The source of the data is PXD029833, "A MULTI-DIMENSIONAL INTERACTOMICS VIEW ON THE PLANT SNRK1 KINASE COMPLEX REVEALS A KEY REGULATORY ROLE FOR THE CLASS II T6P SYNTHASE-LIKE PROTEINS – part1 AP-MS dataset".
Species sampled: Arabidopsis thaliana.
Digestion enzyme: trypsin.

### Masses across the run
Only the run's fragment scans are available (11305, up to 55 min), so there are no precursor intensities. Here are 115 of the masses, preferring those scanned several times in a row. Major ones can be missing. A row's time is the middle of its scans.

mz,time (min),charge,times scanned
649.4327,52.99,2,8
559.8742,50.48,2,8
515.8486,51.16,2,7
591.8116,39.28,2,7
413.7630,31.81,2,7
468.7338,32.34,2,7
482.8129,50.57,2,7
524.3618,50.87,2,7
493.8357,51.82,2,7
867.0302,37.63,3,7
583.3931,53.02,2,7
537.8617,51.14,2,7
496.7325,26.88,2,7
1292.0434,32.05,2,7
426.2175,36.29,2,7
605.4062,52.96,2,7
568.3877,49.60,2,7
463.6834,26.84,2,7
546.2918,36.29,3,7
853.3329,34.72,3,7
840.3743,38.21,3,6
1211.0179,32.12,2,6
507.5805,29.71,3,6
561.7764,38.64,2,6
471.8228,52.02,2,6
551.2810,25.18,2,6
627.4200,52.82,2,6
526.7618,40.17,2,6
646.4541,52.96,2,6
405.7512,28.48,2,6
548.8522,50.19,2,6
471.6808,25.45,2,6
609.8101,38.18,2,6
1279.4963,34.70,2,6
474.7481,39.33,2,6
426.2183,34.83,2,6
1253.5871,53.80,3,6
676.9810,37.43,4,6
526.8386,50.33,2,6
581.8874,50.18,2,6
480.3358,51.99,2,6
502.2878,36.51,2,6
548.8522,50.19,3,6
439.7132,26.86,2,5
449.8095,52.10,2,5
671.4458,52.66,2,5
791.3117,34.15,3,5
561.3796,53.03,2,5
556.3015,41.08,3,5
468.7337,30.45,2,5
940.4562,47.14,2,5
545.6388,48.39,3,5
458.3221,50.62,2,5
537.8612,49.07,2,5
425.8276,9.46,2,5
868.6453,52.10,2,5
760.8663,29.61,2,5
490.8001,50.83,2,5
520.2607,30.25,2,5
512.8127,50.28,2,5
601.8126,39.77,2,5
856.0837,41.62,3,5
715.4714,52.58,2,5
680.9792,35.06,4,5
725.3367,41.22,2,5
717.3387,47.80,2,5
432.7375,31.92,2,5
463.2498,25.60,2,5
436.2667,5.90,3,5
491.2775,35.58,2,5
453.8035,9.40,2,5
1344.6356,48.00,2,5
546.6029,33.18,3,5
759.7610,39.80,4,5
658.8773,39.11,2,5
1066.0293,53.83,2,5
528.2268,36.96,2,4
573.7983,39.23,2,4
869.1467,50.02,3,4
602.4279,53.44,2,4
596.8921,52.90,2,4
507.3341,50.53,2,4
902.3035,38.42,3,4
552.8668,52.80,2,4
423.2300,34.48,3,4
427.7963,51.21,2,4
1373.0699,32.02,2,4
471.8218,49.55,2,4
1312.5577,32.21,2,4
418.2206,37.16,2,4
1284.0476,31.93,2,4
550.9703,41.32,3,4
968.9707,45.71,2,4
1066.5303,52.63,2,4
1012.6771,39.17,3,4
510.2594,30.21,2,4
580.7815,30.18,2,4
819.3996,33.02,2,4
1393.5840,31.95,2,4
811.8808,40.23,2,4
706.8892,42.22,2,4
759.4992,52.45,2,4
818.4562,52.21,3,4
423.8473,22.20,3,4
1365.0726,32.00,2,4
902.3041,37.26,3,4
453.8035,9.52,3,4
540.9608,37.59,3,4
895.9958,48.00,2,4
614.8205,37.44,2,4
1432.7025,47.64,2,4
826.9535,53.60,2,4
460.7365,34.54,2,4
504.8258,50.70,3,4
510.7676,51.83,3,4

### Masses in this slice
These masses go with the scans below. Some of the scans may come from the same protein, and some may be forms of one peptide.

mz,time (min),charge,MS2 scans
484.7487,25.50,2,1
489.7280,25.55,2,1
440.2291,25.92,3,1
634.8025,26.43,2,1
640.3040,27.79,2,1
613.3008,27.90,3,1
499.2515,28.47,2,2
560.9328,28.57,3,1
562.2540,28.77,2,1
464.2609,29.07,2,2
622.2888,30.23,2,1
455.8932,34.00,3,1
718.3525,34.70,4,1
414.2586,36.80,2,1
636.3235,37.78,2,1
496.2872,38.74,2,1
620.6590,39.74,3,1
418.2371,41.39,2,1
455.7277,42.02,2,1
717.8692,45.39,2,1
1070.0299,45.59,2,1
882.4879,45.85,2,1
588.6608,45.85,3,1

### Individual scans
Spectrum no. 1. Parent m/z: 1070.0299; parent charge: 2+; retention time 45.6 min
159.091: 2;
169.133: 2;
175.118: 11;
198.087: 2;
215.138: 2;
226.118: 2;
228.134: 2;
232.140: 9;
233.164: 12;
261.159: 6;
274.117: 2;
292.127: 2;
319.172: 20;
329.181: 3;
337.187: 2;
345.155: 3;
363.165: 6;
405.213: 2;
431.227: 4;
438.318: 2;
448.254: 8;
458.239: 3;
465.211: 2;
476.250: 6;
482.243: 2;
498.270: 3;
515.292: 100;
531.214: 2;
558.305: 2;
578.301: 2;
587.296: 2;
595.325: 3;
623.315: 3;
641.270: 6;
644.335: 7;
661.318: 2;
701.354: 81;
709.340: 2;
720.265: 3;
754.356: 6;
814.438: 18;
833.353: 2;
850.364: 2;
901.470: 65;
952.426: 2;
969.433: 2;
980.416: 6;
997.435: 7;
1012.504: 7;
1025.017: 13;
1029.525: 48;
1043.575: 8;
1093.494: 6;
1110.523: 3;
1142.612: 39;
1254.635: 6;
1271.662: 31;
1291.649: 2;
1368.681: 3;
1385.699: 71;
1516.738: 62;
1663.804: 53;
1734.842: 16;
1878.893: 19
Peaks accounted for:
y_1 175.12
y_2 232.14
a_2 233.16
b_2 261.16
FGS-H2O internal 274.12
FGS internal 292.13
y_3 319.17
LQS internal 329.18
FGSA internal 363.17
b_4 405.21
a_5 448.25
b_5-H2O 458.24
b_5 476.25
y_5-NH3 498.27
y_5 515.29
a_6 595.33
b_6 623.32
y_6 644.34
y_7 701.35
b_7 754.36
y_8 814.44
y_9 901.47
b_9-NH3 980.42
b_9 997.44
y_10-NH3 1012.50
y_10 1029.53
b_10-NH3 1093.49
b_10 1110.52
y_11 1142.61
y_12-NH3 1254.64
y_12 1271.66
y_13-NH3 1368.68
y_13 1385.70
y_14 1516.74
y_15 1663.80
y_16 1734.84
y_18 1878.89
First choice: LFGSAFMNELQSIGEPVSGR
Assignment confidence: 0.99
Other candidates: n/a

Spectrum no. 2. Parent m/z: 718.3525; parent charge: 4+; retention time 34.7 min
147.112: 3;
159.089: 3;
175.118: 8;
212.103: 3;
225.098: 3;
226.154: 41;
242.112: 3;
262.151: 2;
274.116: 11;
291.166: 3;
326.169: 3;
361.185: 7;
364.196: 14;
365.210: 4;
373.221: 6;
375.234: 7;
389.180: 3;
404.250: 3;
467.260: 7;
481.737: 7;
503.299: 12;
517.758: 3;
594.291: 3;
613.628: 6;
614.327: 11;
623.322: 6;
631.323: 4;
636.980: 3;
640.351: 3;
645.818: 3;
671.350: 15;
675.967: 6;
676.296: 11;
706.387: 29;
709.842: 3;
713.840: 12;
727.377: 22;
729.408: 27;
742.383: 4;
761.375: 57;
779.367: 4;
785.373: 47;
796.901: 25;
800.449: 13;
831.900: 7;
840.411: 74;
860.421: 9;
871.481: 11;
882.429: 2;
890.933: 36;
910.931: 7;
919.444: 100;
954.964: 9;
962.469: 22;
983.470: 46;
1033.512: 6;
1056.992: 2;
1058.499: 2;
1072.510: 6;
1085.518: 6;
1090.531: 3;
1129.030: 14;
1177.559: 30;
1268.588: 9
Peaks accounted for:
y_1 175.12
SH internal 225.10
PK internal 226.15
PSG internal 242.11
y_2 262.15
b_3-H2O 274.12
a_4 361.19
y_6 2+ 364.20
FPK internal 373.22
y_3 375.23
b_4 389.18
PKPSG internal 467.26
b_10 2+ 481.74
y_4 503.30
y_16 3+ 594.29
b_6 614.33
y_5-NH3 623.32
y_18 3+ 636.98
y_5 640.35
precursor-H2O 4+ 713.84
y_6 727.38
y_13 2+ 761.38
y_23 3+ 785.37
y_14 2+ 796.90
y_15-NH3 2+ 831.90
y_15 2+ 840.41
y_25 3+ 860.42
y_16-NH3 2+ 882.43
y_16 2+ 890.93
y_17-NH3 2+ 910.93
y_17 2+ 919.44
y_18 2+ 954.96
b_10 962.47
y_19 2+ 983.47
b_11 1033.51
y_20 2+ 1056.99
b_22 2+ 1072.51
y_21 2+ 1085.52
b_12 1090.53
y_22 2+ 1129.03
y_23 2+ 1177.56
y_11 1268.59
First choice: GSFPKPSGFGAGTSAPRPQSNDSHQLSR
Assignment confidence: 0.99
Other candidates: n/a

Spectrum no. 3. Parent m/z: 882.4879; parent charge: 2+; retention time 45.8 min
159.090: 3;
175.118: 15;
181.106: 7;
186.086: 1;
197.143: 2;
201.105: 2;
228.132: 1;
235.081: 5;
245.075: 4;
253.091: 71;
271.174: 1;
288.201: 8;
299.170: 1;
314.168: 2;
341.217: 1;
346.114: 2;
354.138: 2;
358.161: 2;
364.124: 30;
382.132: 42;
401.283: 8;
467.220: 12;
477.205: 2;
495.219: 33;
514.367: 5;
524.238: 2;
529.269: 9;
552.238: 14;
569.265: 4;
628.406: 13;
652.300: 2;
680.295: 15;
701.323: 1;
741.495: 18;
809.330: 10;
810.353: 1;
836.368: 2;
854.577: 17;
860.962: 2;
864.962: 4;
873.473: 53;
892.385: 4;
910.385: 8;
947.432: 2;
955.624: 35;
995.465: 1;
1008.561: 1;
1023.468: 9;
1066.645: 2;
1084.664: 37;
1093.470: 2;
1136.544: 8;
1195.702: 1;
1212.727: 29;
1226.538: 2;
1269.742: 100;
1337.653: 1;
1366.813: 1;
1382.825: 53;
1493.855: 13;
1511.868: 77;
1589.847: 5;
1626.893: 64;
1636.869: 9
Peaks accounted for:
y_1 175.12
GQ internal 186.09
LN internal 228.13
b_2-H2O 235.08
DE internal 245.08
b_2 253.09
y_2-NH3 271.17
y_2 288.20
LGQ internal 299.17
LLN internal 341.22
a_3 354.14
DEL internal 358.16
b_3-H2O 364.12
b_3 382.13
y_3 401.28
a_4 467.22
b_4-H2O 477.21
b_4 495.22
y_4 514.37
a_5 524.24
b_5 552.24
y_5 628.41
a_6 652.30
b_6 680.30
y_6 741.50
b_7 809.33
y_7 854.58
precursor-H2O 2+ 873.47
b_8 910.39
y_8 955.62
a_9 995.47
b_9 1023.47
y_9-H2O 1066.65
y_9 1084.66
b_10 1136.54
y_10-NH3 1195.70
y_10 1212.73
y_11 1269.74
y_12 1382.83
y_13-H2O 1493.86
y_13 1511.87
b_14 1589.85
y_14 1626.89
First choice: HDELGQETLLNLLLR
Assignment confidence: 0.99
Other candidates: n/a

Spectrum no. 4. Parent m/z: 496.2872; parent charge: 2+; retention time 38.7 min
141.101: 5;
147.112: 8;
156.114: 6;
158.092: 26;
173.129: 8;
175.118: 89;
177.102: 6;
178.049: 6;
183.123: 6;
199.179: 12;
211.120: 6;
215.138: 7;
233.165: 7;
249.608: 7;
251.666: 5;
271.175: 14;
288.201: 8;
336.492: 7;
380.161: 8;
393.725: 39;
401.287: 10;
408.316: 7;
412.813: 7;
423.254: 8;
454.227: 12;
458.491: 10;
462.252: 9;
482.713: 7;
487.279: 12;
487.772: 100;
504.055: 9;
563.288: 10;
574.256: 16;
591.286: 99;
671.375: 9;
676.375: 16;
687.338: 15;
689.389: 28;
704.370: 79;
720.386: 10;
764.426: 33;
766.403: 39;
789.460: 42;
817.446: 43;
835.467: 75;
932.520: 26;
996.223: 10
Peaks accounted for:
y_1-NH3 158.09
y_1 175.12
b_2-NH3 211.12
y_2-NH3 271.18
y_2 288.20
y_3 401.29
precursor-H2O 2+ 487.28
precursor-NH3 2+ 487.77
a_5 563.29
b_5-NH3 574.26
b_5 591.29
a_6 676.38
b_6-NH3 687.34
b_6 704.37
y_6 764.43
a_7 789.46
b_7 817.45
y_7 835.47
First choice: RASFELLR
Assignment confidence: 0.99
Other candidates: n/a

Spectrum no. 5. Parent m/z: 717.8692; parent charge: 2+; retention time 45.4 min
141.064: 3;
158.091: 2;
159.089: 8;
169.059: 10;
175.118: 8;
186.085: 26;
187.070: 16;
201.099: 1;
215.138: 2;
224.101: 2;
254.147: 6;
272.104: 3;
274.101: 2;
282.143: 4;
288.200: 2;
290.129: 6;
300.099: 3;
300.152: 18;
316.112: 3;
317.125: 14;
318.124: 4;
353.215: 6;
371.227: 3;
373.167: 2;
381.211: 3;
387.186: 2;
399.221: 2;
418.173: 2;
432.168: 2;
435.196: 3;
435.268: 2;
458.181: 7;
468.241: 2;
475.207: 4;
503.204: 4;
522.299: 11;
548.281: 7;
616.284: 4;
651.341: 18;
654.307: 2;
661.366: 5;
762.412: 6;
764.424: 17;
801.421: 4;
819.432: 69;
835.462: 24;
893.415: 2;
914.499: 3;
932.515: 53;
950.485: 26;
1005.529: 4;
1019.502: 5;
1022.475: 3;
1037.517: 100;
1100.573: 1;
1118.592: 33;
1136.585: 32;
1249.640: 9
Peaks accounted for:
a_2 158.09
Imm-W 159.09
b_2-NH3 169.06
y_1 175.12
b_2 186.09
TL internal 215.14
MW-CO internal 290.13
b_3-NH3 300.10
b_3 317.13
MW internal 318.12
y_3-NH3 418.17
NMW internal 432.17
y_3 435.20
a_4 475.21
b_4 503.20
y_4 548.28
b_5 616.28
y_5 661.37
y_6 762.41
y_7-H2O 801.42
y_7 819.43
y_8-H2O 914.50
y_8 932.52
y_9-H2O 1100.57
y_9 1118.59
y_10 1249.64
First choice: ANMWLGTLLMER
Assignment confidence: 0.90
Other candidates: n/a

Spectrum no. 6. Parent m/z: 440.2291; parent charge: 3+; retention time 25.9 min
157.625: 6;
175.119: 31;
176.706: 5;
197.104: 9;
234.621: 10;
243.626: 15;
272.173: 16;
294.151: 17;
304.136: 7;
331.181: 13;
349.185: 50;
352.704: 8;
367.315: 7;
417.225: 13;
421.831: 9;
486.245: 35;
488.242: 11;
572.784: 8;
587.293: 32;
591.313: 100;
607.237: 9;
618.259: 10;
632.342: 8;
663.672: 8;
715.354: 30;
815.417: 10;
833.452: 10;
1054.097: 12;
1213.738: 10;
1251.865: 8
Peaks accounted for:
y_1 175.12
y_4-H2O 2+ 234.62
y_4 2+ 243.63
y_5 2+ 294.15
b_7 2+ 331.18
y_3 349.19
b_9 2+ 417.23
y_4 486.25
b_5-NH3 488.24
b_12 2+ 572.78
y_5 587.29
y_12 2+ 591.31
y_7 715.35
b_9 833.45
First choice: HGRPGVGATHSSR
Assignment confidence: 0.99
Other candidates: n/a

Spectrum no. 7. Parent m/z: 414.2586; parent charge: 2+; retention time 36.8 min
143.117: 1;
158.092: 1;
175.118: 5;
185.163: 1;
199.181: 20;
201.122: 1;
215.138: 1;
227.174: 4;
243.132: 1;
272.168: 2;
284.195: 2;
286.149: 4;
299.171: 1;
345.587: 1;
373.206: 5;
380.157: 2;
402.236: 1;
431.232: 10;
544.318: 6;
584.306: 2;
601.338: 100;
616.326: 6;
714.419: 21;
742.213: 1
Peaks accounted for:
y_1-NH3 158.09
y_1 175.12
a_2 199.18
b_2 227.17
b_3 284.20
y_2-NH3 286.15
GIQ internal 299.17
y_3 431.23
y_4 544.32
y_5-NH3 584.31
y_5 601.34
y_6 714.42
First choice: LLGIQQR
Assignment confidence: 0.99
Other candidates: n/a

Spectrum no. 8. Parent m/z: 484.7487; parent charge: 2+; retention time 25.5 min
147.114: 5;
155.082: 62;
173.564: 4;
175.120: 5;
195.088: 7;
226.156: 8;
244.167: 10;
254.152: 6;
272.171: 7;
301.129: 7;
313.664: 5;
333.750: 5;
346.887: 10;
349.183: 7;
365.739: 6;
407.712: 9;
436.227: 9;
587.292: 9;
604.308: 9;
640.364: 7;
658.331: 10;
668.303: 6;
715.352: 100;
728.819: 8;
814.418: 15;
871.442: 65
Against scan 6, the neutral mass is about 350.18 Da lighter. Recurring here: that scan's y_1, y_3, y_5 and y_7.
Peaks accounted for:
b_2 155.08
y_1 175.12
a_3 226.16
b_3 254.15
y_3 349.18
y_8 2+ 407.71
y_9 2+ 436.23
y_5 587.29
y_6 658.33
y_7 715.35
y_8 814.42
y_9 871.44
First choice: PGVGATHSSR
Assignment confidence: 0.99
Other candidates: n/a

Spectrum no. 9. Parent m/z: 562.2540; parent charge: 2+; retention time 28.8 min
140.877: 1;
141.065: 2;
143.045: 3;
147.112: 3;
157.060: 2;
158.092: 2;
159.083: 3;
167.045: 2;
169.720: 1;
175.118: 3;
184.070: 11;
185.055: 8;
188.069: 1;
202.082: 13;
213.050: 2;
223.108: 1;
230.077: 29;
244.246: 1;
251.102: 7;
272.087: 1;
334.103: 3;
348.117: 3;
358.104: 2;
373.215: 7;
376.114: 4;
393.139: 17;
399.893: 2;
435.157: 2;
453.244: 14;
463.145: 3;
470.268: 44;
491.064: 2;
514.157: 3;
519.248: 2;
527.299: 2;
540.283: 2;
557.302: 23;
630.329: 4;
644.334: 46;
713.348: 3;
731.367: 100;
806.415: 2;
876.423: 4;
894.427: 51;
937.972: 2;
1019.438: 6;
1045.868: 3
Peaks accounted for:
y_1-NH3 158.09
y_1 175.12
a_2 202.08
b_2-NH3 213.05
YS-CO internal 223.11
b_2 230.08
YS internal 251.10
y_3 373.22
b_3-NH3 376.11
b_3 393.14
y_4-NH3 453.24
b_4-NH3 463.15
y_4 470.27
y_5 557.30
y_6 644.33
y_7-H2O 713.35
y_7 731.37
y_8-H2O 876.42
y_8 894.43
First choice: NDYSSSPPTR
Assignment confidence: 0.99
Other candidates: n/a

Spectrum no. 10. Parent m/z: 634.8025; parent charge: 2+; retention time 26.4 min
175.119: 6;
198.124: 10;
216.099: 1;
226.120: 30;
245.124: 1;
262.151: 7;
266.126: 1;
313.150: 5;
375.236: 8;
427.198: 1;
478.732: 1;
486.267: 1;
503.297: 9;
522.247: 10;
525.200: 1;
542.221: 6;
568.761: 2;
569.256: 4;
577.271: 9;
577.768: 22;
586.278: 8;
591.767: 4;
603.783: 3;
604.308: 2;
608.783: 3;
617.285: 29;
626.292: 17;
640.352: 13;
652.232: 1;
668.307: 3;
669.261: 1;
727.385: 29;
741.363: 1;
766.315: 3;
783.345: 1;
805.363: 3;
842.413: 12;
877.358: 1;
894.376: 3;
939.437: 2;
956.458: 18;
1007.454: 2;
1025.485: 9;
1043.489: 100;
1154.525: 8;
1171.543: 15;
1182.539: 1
Compared with scan 2, this peptide measures about 1601.79 Da lighter. Shared peaks include that scan's y_1, y_2, y_3, y_4, y_5 and y_6.
Peaks accounted for:
y_1 175.12
a_2 198.12
QS internal 216.10
b_2 226.12
y_2-NH3 245.12
y_2 262.15
HQ internal 266.13
b_3 313.15
y_3 375.24
b_4 427.20
y_8 2+ 478.73
y_4-NH3 486.27
y_4 503.30
y_9 2+ 522.25
b_5-NH3 525.20
b_5 542.22
y_10-H2O 2+ 577.27
y_10-NH3 2+ 577.77
y_10 2+ 586.28
precursor-NH3 2+ 626.29
y_5 640.35
y_6 727.39
b_7 766.32
y_7 842.41
b_8 894.38
y_8-NH3 939.44
y_8 956.46
b_9 1007.45
y_9-H2O 1025.49
y_9 1043.49
y_10-NH3 1154.53
y_10 1171.54
First choice: PQSNDSHQLSR
Assignment confidence: 0.99
Other candidates: n/a

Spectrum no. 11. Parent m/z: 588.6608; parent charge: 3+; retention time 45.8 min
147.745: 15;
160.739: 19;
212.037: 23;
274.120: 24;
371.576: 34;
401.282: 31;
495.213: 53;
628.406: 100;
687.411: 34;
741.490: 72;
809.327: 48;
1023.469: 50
Same neutral mass as scan 3, in a different charge state and at about the same time. Recurring here: scan 3's b_4, b_7, b_9, y_3, y_5 and y_6.
Peaks accounted for:
y_3 401.28
b_4 495.21
y_5 628.41
y_6 741.49
b_7 809.33
b_9 1023.47
First choice: HDELGQETLLNLLLR
Assignment confidence: 0.90
Other candidates: n/a

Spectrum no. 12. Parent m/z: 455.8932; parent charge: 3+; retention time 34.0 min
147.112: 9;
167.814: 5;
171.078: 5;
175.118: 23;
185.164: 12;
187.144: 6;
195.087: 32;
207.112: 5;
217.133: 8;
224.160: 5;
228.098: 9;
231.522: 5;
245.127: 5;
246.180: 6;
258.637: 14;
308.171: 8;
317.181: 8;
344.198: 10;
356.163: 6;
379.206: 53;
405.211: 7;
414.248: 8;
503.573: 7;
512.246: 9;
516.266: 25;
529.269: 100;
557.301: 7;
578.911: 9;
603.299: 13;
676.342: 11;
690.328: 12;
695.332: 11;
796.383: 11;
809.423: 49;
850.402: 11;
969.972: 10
Peaks accounted for:
y_1 175.12
HG internal 195.09
y_4 2+ 258.64
y_3 379.21
b_4 414.25
b_5-NH3 512.25
y_4 516.27
b_5 529.27
y_5 603.30
b_6 676.34
y_6 690.33
b_8 850.40
First choice: RISGDFSSHGFR
Assignment confidence: 0.99
Other candidates: n/a

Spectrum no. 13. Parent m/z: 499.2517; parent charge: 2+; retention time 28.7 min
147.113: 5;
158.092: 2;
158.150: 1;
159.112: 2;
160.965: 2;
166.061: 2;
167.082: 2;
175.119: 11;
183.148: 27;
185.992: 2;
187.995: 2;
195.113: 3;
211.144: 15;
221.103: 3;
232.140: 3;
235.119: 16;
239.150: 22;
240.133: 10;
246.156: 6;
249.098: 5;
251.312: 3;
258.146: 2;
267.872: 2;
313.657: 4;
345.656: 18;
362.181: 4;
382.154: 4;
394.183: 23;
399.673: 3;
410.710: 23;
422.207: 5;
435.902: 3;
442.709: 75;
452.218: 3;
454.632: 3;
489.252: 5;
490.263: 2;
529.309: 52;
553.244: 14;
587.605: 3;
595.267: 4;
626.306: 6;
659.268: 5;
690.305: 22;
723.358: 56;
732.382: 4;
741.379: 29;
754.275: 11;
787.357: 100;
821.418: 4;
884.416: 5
Peaks accounted for:
y_1 147.11
a_2 183.15
PP internal 195.11
b_2 211.14
PH internal 235.12
y_2-NH3 258.15
y_5-CH4SO 2+ 313.66
y_5 2+ 345.66
y_6-CH4SO 2+ 362.18
y_6 2+ 394.18
y_7-CH4SO 2+ 410.71
y_3 422.21
y_7 2+ 442.71
y_4-CH4SO 489.25
y_4 553.24
y_5-CH4SO 626.31
y_5 690.31
y_6-CH4SO 723.36
y_6 787.36
y_7 884.42
First choice: LPPHMM(+15.99)QK
Assignment confidence: 0.95
Other candidates: n/a

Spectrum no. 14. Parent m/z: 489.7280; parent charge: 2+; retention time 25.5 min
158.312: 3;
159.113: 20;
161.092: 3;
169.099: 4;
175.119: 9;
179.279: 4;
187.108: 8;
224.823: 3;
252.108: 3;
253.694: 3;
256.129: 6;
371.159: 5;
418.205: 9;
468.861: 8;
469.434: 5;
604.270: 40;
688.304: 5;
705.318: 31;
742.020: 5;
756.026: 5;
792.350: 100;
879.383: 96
Peaks accounted for:
a_2 159.11
b_2-H2O 169.10
y_1 175.12
b_2 187.11
b_3-H2O 256.13
y_3 418.21
y_5 604.27
y_6 705.32
y_7 792.35
y_8 879.38
First choice: VSSTDANER
Assignment confidence: 0.99
Other candidates: n/a

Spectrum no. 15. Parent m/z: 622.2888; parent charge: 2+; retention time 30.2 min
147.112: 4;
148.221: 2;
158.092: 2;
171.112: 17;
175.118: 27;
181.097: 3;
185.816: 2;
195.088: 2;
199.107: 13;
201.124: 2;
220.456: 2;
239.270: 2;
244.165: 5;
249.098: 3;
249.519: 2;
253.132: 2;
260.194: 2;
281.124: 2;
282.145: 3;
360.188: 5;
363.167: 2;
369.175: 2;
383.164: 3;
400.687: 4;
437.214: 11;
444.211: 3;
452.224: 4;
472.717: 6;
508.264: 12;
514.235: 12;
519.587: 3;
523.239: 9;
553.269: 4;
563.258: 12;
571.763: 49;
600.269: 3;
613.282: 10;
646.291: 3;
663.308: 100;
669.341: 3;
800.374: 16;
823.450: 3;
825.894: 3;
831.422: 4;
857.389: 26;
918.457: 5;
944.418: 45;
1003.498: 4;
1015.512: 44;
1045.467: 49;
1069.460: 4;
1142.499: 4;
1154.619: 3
Peaks accounted for:
y_1-NH3 158.09
a_2 171.11
y_1 175.12
b_2-H2O 181.10
GH internal 195.09
b_2 199.11
b_3-H2O 282.15
b_4-H2O 369.18
TSGH internal 383.16
y_6 2+ 400.69
y_3 437.21
b_5 444.21
y_8 2+ 472.72
y_9-H2O 2+ 514.24
y_9 2+ 523.24
b_6-H2O 563.26
y_10 2+ 571.76
precursor-H2O 2+ 613.28
y_5 663.31
y_6 800.37
y_7 857.39
y_8 944.42
y_9 1045.47
b_10 1069.46
First choice: TPTSGHPEFDR
Assignment confidence: 0.99
Other candidates: n/a

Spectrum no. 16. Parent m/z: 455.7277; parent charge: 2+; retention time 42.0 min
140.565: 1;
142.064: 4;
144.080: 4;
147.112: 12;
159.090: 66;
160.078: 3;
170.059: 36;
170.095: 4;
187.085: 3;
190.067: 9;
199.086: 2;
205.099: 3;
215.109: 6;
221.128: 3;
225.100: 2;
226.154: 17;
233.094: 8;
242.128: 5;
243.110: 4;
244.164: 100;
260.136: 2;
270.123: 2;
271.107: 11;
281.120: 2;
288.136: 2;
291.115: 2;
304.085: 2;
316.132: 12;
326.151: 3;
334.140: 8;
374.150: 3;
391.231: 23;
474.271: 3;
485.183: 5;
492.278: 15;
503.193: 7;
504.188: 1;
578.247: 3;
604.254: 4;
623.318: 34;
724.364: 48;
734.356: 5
Peaks accounted for:
y_1 147.11
Imm-W 159.09
TM-CO internal 205.10
y_2-H2O 226.15
TM internal 233.09
y_2 244.16
a_2 260.14
b_2-H2O 270.12
b_2 288.14
TMT-H2O internal 316.13
TMT internal 334.14
y_3 391.23
y_4-H2O 474.27
y_4 492.28
y_5 623.32
y_6 724.36
First choice: WTMTFPK
Assignment confidence: 0.99
Other candidates: n/a

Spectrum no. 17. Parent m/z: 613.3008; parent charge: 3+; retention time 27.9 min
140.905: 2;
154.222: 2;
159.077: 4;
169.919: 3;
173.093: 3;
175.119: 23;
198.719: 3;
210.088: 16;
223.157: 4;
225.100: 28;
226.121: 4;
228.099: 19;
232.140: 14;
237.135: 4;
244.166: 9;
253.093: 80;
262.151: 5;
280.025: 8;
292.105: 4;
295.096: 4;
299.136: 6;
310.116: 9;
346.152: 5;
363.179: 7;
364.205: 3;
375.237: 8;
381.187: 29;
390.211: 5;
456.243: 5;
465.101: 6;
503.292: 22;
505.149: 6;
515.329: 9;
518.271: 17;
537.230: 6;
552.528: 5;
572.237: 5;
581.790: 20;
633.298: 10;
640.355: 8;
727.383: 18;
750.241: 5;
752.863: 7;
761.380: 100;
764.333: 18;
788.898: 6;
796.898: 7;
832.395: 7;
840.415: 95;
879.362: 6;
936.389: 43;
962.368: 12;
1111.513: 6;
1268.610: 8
Against scan 10, this peptide measures about 569.29 Da heavier. The peaks in common include scan 10's y_1, y_2, y_3, y_4, y_5 and y_6. Moved by the same mass: that scan's b_5 to 1111.51 (b_11 here).
Peaks accounted for:
b_2 159.08
y_1 175.12
SH internal 225.10
b_3-H2O 228.10
y_2 262.15
b_4-H2O 299.14
y_3 375.24
y_4 503.29
y_5 640.36
y_6 727.38
y_13-NH3 2+ 752.86
y_13 2+ 761.38
y_14 2+ 796.90
b_16 2+ 832.40
y_15 2+ 840.42
b_11 1111.51
y_11 1268.61
First choice: GTSAPRPQSNDSHQLSR
Assignment confidence: 0.99
Other candidates: n/a

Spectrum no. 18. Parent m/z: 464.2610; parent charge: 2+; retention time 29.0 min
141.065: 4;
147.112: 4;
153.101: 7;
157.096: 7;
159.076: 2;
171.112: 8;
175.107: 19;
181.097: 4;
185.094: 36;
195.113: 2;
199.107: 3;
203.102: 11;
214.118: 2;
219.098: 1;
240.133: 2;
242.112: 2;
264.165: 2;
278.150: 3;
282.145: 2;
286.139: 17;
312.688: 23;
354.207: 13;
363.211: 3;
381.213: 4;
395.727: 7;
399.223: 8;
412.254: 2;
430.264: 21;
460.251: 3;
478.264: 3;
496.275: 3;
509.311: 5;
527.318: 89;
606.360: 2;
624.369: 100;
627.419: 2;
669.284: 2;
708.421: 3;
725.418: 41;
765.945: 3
Peaks accounted for:
y_1 147.11
TP-CO internal 171.11
a_2 175.11
TP-H2O internal 181.10
b_2-H2O 185.09
PP internal 195.11
TP internal 199.11
b_2 203.10
y_5 2+ 264.17
PPS internal 282.15
b_3-H2O 286.14
y_6 2+ 312.69
y_7-H2O 2+ 354.21
y_7 2+ 363.21
PPSV internal 381.21
y_4-H2O 412.25
y_4 430.26
PPPSV internal 478.26
y_5-H2O 509.31
y_5 527.32
y_6-H2O 606.36
y_6 624.37
y_7 725.42
First choice: TTTPPPSVK
Assignment confidence: 0.99
Other candidates: n/a

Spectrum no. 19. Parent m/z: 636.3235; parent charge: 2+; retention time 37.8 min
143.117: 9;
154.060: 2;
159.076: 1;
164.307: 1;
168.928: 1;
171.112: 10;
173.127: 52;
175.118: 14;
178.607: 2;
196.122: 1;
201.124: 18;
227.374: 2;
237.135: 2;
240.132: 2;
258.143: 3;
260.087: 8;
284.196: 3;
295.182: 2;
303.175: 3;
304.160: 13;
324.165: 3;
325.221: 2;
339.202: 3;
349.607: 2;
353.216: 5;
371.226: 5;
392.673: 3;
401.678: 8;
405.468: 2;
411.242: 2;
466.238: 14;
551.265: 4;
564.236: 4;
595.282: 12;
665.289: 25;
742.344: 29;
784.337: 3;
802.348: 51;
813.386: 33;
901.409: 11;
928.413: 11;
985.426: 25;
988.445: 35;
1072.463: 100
Peaks accounted for:
a_2 143.12
b_2 171.11
y_1 175.12
b_3 284.20
y_2 304.16
SVH internal 324.17
b_4-H2O 353.22
b_4 371.23
y_6-H2O 2+ 392.67
y_6 2+ 401.68
y_9 2+ 551.27
y_4 564.24
y_5 665.29
y_6-H2O 784.34
y_6 802.35
y_7 901.41
y_8 988.45
First choice: GLLSVHTMEER
Assignment confidence: 0.99
Other candidates: n/a

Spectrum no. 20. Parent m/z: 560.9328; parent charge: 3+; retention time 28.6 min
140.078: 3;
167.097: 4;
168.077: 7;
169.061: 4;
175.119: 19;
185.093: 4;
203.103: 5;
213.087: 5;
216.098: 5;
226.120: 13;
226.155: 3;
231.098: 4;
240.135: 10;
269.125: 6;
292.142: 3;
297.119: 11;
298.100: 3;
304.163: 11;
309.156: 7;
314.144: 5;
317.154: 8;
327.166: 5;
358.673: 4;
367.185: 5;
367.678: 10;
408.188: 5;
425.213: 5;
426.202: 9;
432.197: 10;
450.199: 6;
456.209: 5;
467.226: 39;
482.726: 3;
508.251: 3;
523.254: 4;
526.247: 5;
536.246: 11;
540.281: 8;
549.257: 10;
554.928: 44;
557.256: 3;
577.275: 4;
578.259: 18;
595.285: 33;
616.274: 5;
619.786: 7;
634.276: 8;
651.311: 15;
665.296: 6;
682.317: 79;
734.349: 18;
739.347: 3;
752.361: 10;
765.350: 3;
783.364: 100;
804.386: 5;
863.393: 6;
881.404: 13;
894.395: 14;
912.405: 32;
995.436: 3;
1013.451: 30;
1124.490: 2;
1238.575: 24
Peaks accounted for:
b_2-H2O 168.08
b_2-NH3 169.06
y_1 175.12
TE-CO internal 203.10
TE-H2O internal 213.09
SQ internal 216.10
PQ internal 226.12
KP internal 226.16
TE internal 231.10
b_3-H2O 297.12
y_2 304.16
PQT-H2O internal 309.16
PQT internal 327.17
b_4-H2O 425.21
b_4-NH3 426.20
y_3-NH3 450.20
PQTE internal 456.21
y_3 467.23
b_5-NH3 523.25
b_5 540.28
precursor-H2O 3+ 554.93
PQTET internal 557.26
y_4-H2O 577.28
y_4-NH3 578.26
y_4 595.29
y_10 2+ 619.79
b_6-NH3 651.31
y_5-NH3 665.30
y_5 682.32
y_12-H2O 2+ 739.35
b_7-NH3 752.36
y_6-H2O 765.35
y_6 783.36
b_8-NH3 881.40
y_7-H2O 894.40
y_7 912.41
y_8-H2O 995.44
y_8 1013.45
y_9-NH3 1124.49
y_10 1238.58
First choice: QGEKPQTETSQYER
Assignment confidence: 0.99
Other candidates: n/a

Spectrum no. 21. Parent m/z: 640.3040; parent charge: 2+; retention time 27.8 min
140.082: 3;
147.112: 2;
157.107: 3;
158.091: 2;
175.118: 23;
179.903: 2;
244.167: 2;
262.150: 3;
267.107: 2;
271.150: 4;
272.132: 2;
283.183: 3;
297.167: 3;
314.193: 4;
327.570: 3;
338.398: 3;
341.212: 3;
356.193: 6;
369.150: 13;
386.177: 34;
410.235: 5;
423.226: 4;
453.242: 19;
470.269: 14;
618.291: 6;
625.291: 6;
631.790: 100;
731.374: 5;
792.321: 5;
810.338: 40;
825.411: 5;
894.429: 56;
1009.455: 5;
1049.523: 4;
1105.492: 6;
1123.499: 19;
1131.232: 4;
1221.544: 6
Compared with scan 9, this peptide measures about 156.10 Da heavier. Recurring here: that scan's y_1, y_4 and y_8. Shifted by that mass: that scan's b_2 to 386.18 (b_3 here).
Peaks accounted for:
y_1-H2O 157.11
y_1-NH3 158.09
y_1 175.12
b_2 271.15
y_3-NH3 356.19
b_3-NH3 369.15
b_3 386.18
y_4-NH3 453.24
y_4 470.27
precursor-NH3 2+ 631.79
b_7-H2O 792.32
b_7 810.34
y_8 894.43
y_9 1009.46
b_10 1105.49
y_10 1123.50
First choice: RNDYSSSPPTR
Assignment confidence: 0.99
Other candidates: n/a

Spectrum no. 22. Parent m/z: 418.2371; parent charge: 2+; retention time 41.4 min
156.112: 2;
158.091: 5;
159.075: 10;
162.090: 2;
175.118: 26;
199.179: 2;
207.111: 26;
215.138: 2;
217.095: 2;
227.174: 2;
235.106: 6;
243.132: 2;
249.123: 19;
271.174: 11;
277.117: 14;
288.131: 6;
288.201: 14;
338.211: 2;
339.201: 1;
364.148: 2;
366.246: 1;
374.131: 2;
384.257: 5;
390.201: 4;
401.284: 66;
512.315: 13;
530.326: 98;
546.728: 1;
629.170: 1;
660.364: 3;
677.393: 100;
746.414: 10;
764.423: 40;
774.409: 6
Compared with scan 4, this peptide measures about 156.10 Da lighter. Recurring here: that scan's y_1, y_2, y_3 and y_6.
Peaks accounted for:
y_1-NH3 158.09
b_2 159.08
y_1 175.12
LL-CO internal 199.18
SF-CO internal 207.11
EL-CO internal 215.14
SF-H2O internal 217.10
LL internal 227.17
SF internal 235.11
EL internal 243.13
FE-CO internal 249.12
y_2-NH3 271.17
FE internal 277.12
b_3-H2O 288.13
y_2 288.20
y_5 2+ 339.20
SFE internal 364.15
y_3-NH3 384.26
FEL internal 390.20
y_3 401.28
y_4-H2O 512.32
y_4 530.33
y_5-NH3 660.36
y_5 677.39
y_6-H2O 746.41
y_6 764.42
First choice: ASFELLR
Assignment confidence: 0.99
Other candidates: n/a

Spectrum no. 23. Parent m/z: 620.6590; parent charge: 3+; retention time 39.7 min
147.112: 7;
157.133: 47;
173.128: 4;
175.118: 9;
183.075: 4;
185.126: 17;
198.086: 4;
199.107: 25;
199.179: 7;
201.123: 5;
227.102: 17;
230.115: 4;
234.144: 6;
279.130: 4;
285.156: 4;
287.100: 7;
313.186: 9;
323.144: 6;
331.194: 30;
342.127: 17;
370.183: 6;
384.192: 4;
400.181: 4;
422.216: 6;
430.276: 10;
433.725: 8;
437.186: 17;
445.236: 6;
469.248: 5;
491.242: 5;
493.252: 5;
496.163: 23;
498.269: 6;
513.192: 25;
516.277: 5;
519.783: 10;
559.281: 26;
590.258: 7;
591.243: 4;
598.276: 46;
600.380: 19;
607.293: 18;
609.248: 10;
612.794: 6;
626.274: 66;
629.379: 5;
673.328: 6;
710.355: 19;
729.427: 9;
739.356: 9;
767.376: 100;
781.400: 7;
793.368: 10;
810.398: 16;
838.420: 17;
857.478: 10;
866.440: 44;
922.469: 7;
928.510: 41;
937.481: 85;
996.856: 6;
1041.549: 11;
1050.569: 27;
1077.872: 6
Peaks accounted for:
y_1 147.11
a_2 157.13
b_2 185.13
PE-CO internal 199.11
PE internal 227.10
y_2 234.14
GNL internal 285.16
DGN internal 287.10
y_3-H2O 313.19
HAN internal 323.14
y_3 331.19
PED internal 342.13
y_8 2+ 384.19
DGNL internal 400.18
y_9 2+ 433.73
y_4 445.24
y_10 2+ 469.25
y_5-H2O 498.27
PEDGN internal 513.19
y_5 516.28
y_17 3+ 559.28
PEDGNL internal 626.27
y_7 710.36
y_8 767.38
b_8-NH3 793.37
b_8 810.40
y_17 2+ 838.42
y_9 866.44
y_10 937.48
y_11 1050.57
First choice: ALPEDGNLLAVGGHANPSK
Assignment confidence: 0.99
Other candidates: n/a

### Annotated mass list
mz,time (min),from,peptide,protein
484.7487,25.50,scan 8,PGVGATHSSR,RPS15A (or a close relative)
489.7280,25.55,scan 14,VSSTDANER,CBE1
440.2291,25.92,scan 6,HGRPGVGATHSSR,RPS15A (or a close relative)
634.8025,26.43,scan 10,PQSNDSHQLSR,CBE1
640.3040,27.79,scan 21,RNDYSSSPPTR,CBE1
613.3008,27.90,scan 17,GTSAPRPQSNDSHQLSR,CBE1
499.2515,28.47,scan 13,LPPHMM(+15.99)QK,CBE1
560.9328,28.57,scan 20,QGEKPQTETSQYER,CBE1
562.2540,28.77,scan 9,NDYSSSPPTR,CBE1
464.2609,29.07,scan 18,TTTPPPSVK,CBE1
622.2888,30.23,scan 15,TPTSGHPEFDR,CBE1
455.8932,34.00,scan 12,RISGDFSSHGFR,CBE1
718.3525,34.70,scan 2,GSFPKPSGFGAGTSAPRPQSNDSHQLSR,CBE1
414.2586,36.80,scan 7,LLGIQQR,CBE1
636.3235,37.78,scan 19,GLLSVHTMEER,CobW C-terminal domain-containing protein (A0A654ESB2)
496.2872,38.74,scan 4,RASFELLR,CBE1
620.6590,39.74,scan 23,ALPEDGNLLAVGGHANPSK,CBE1
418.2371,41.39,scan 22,ASFELLR,CBE1
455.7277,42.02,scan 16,WTMTFPK,EIF4E1
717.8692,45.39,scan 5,ANMWLGTLLMER,CobW C-terminal domain-containing protein (A0A654ESB2)
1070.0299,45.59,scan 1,LFGSAFMNELQSIGEPVSGR,CBE1
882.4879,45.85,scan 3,HDELGQETLLNLLLR,RPN3A (or a close relative)
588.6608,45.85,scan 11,HDELGQETLLNLLLR,RPN3A (or a close relative)

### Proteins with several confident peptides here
- Scans 1, 2, 4, 7, 9, 10, 12, 13, 14, 15, 17, 18, 20, 21, 22 and 23: 16 peptides of Chorismate synthase (CBE1, Q56YR0). These scans cover residues 71-93, 154-181, 229-236, 318-331, 372-380, 644-652, 670-689, 726-744, 858-876 and 952-958 of its 991 residues.
- Scans 5 and 19: 2 peptides of CobW C-terminal domain-containing protein (At1g80480, A0A654ESB2). These scans cover residues 365-376 and 385-395 of its 444 residues.
- Scans 6 and 8: 2 peptides of Small ribosomal subunit protein uS19u (RPS15A, Q08112). These scans cover residues 135-147 of its 152 residues. Each could also come from a close relative.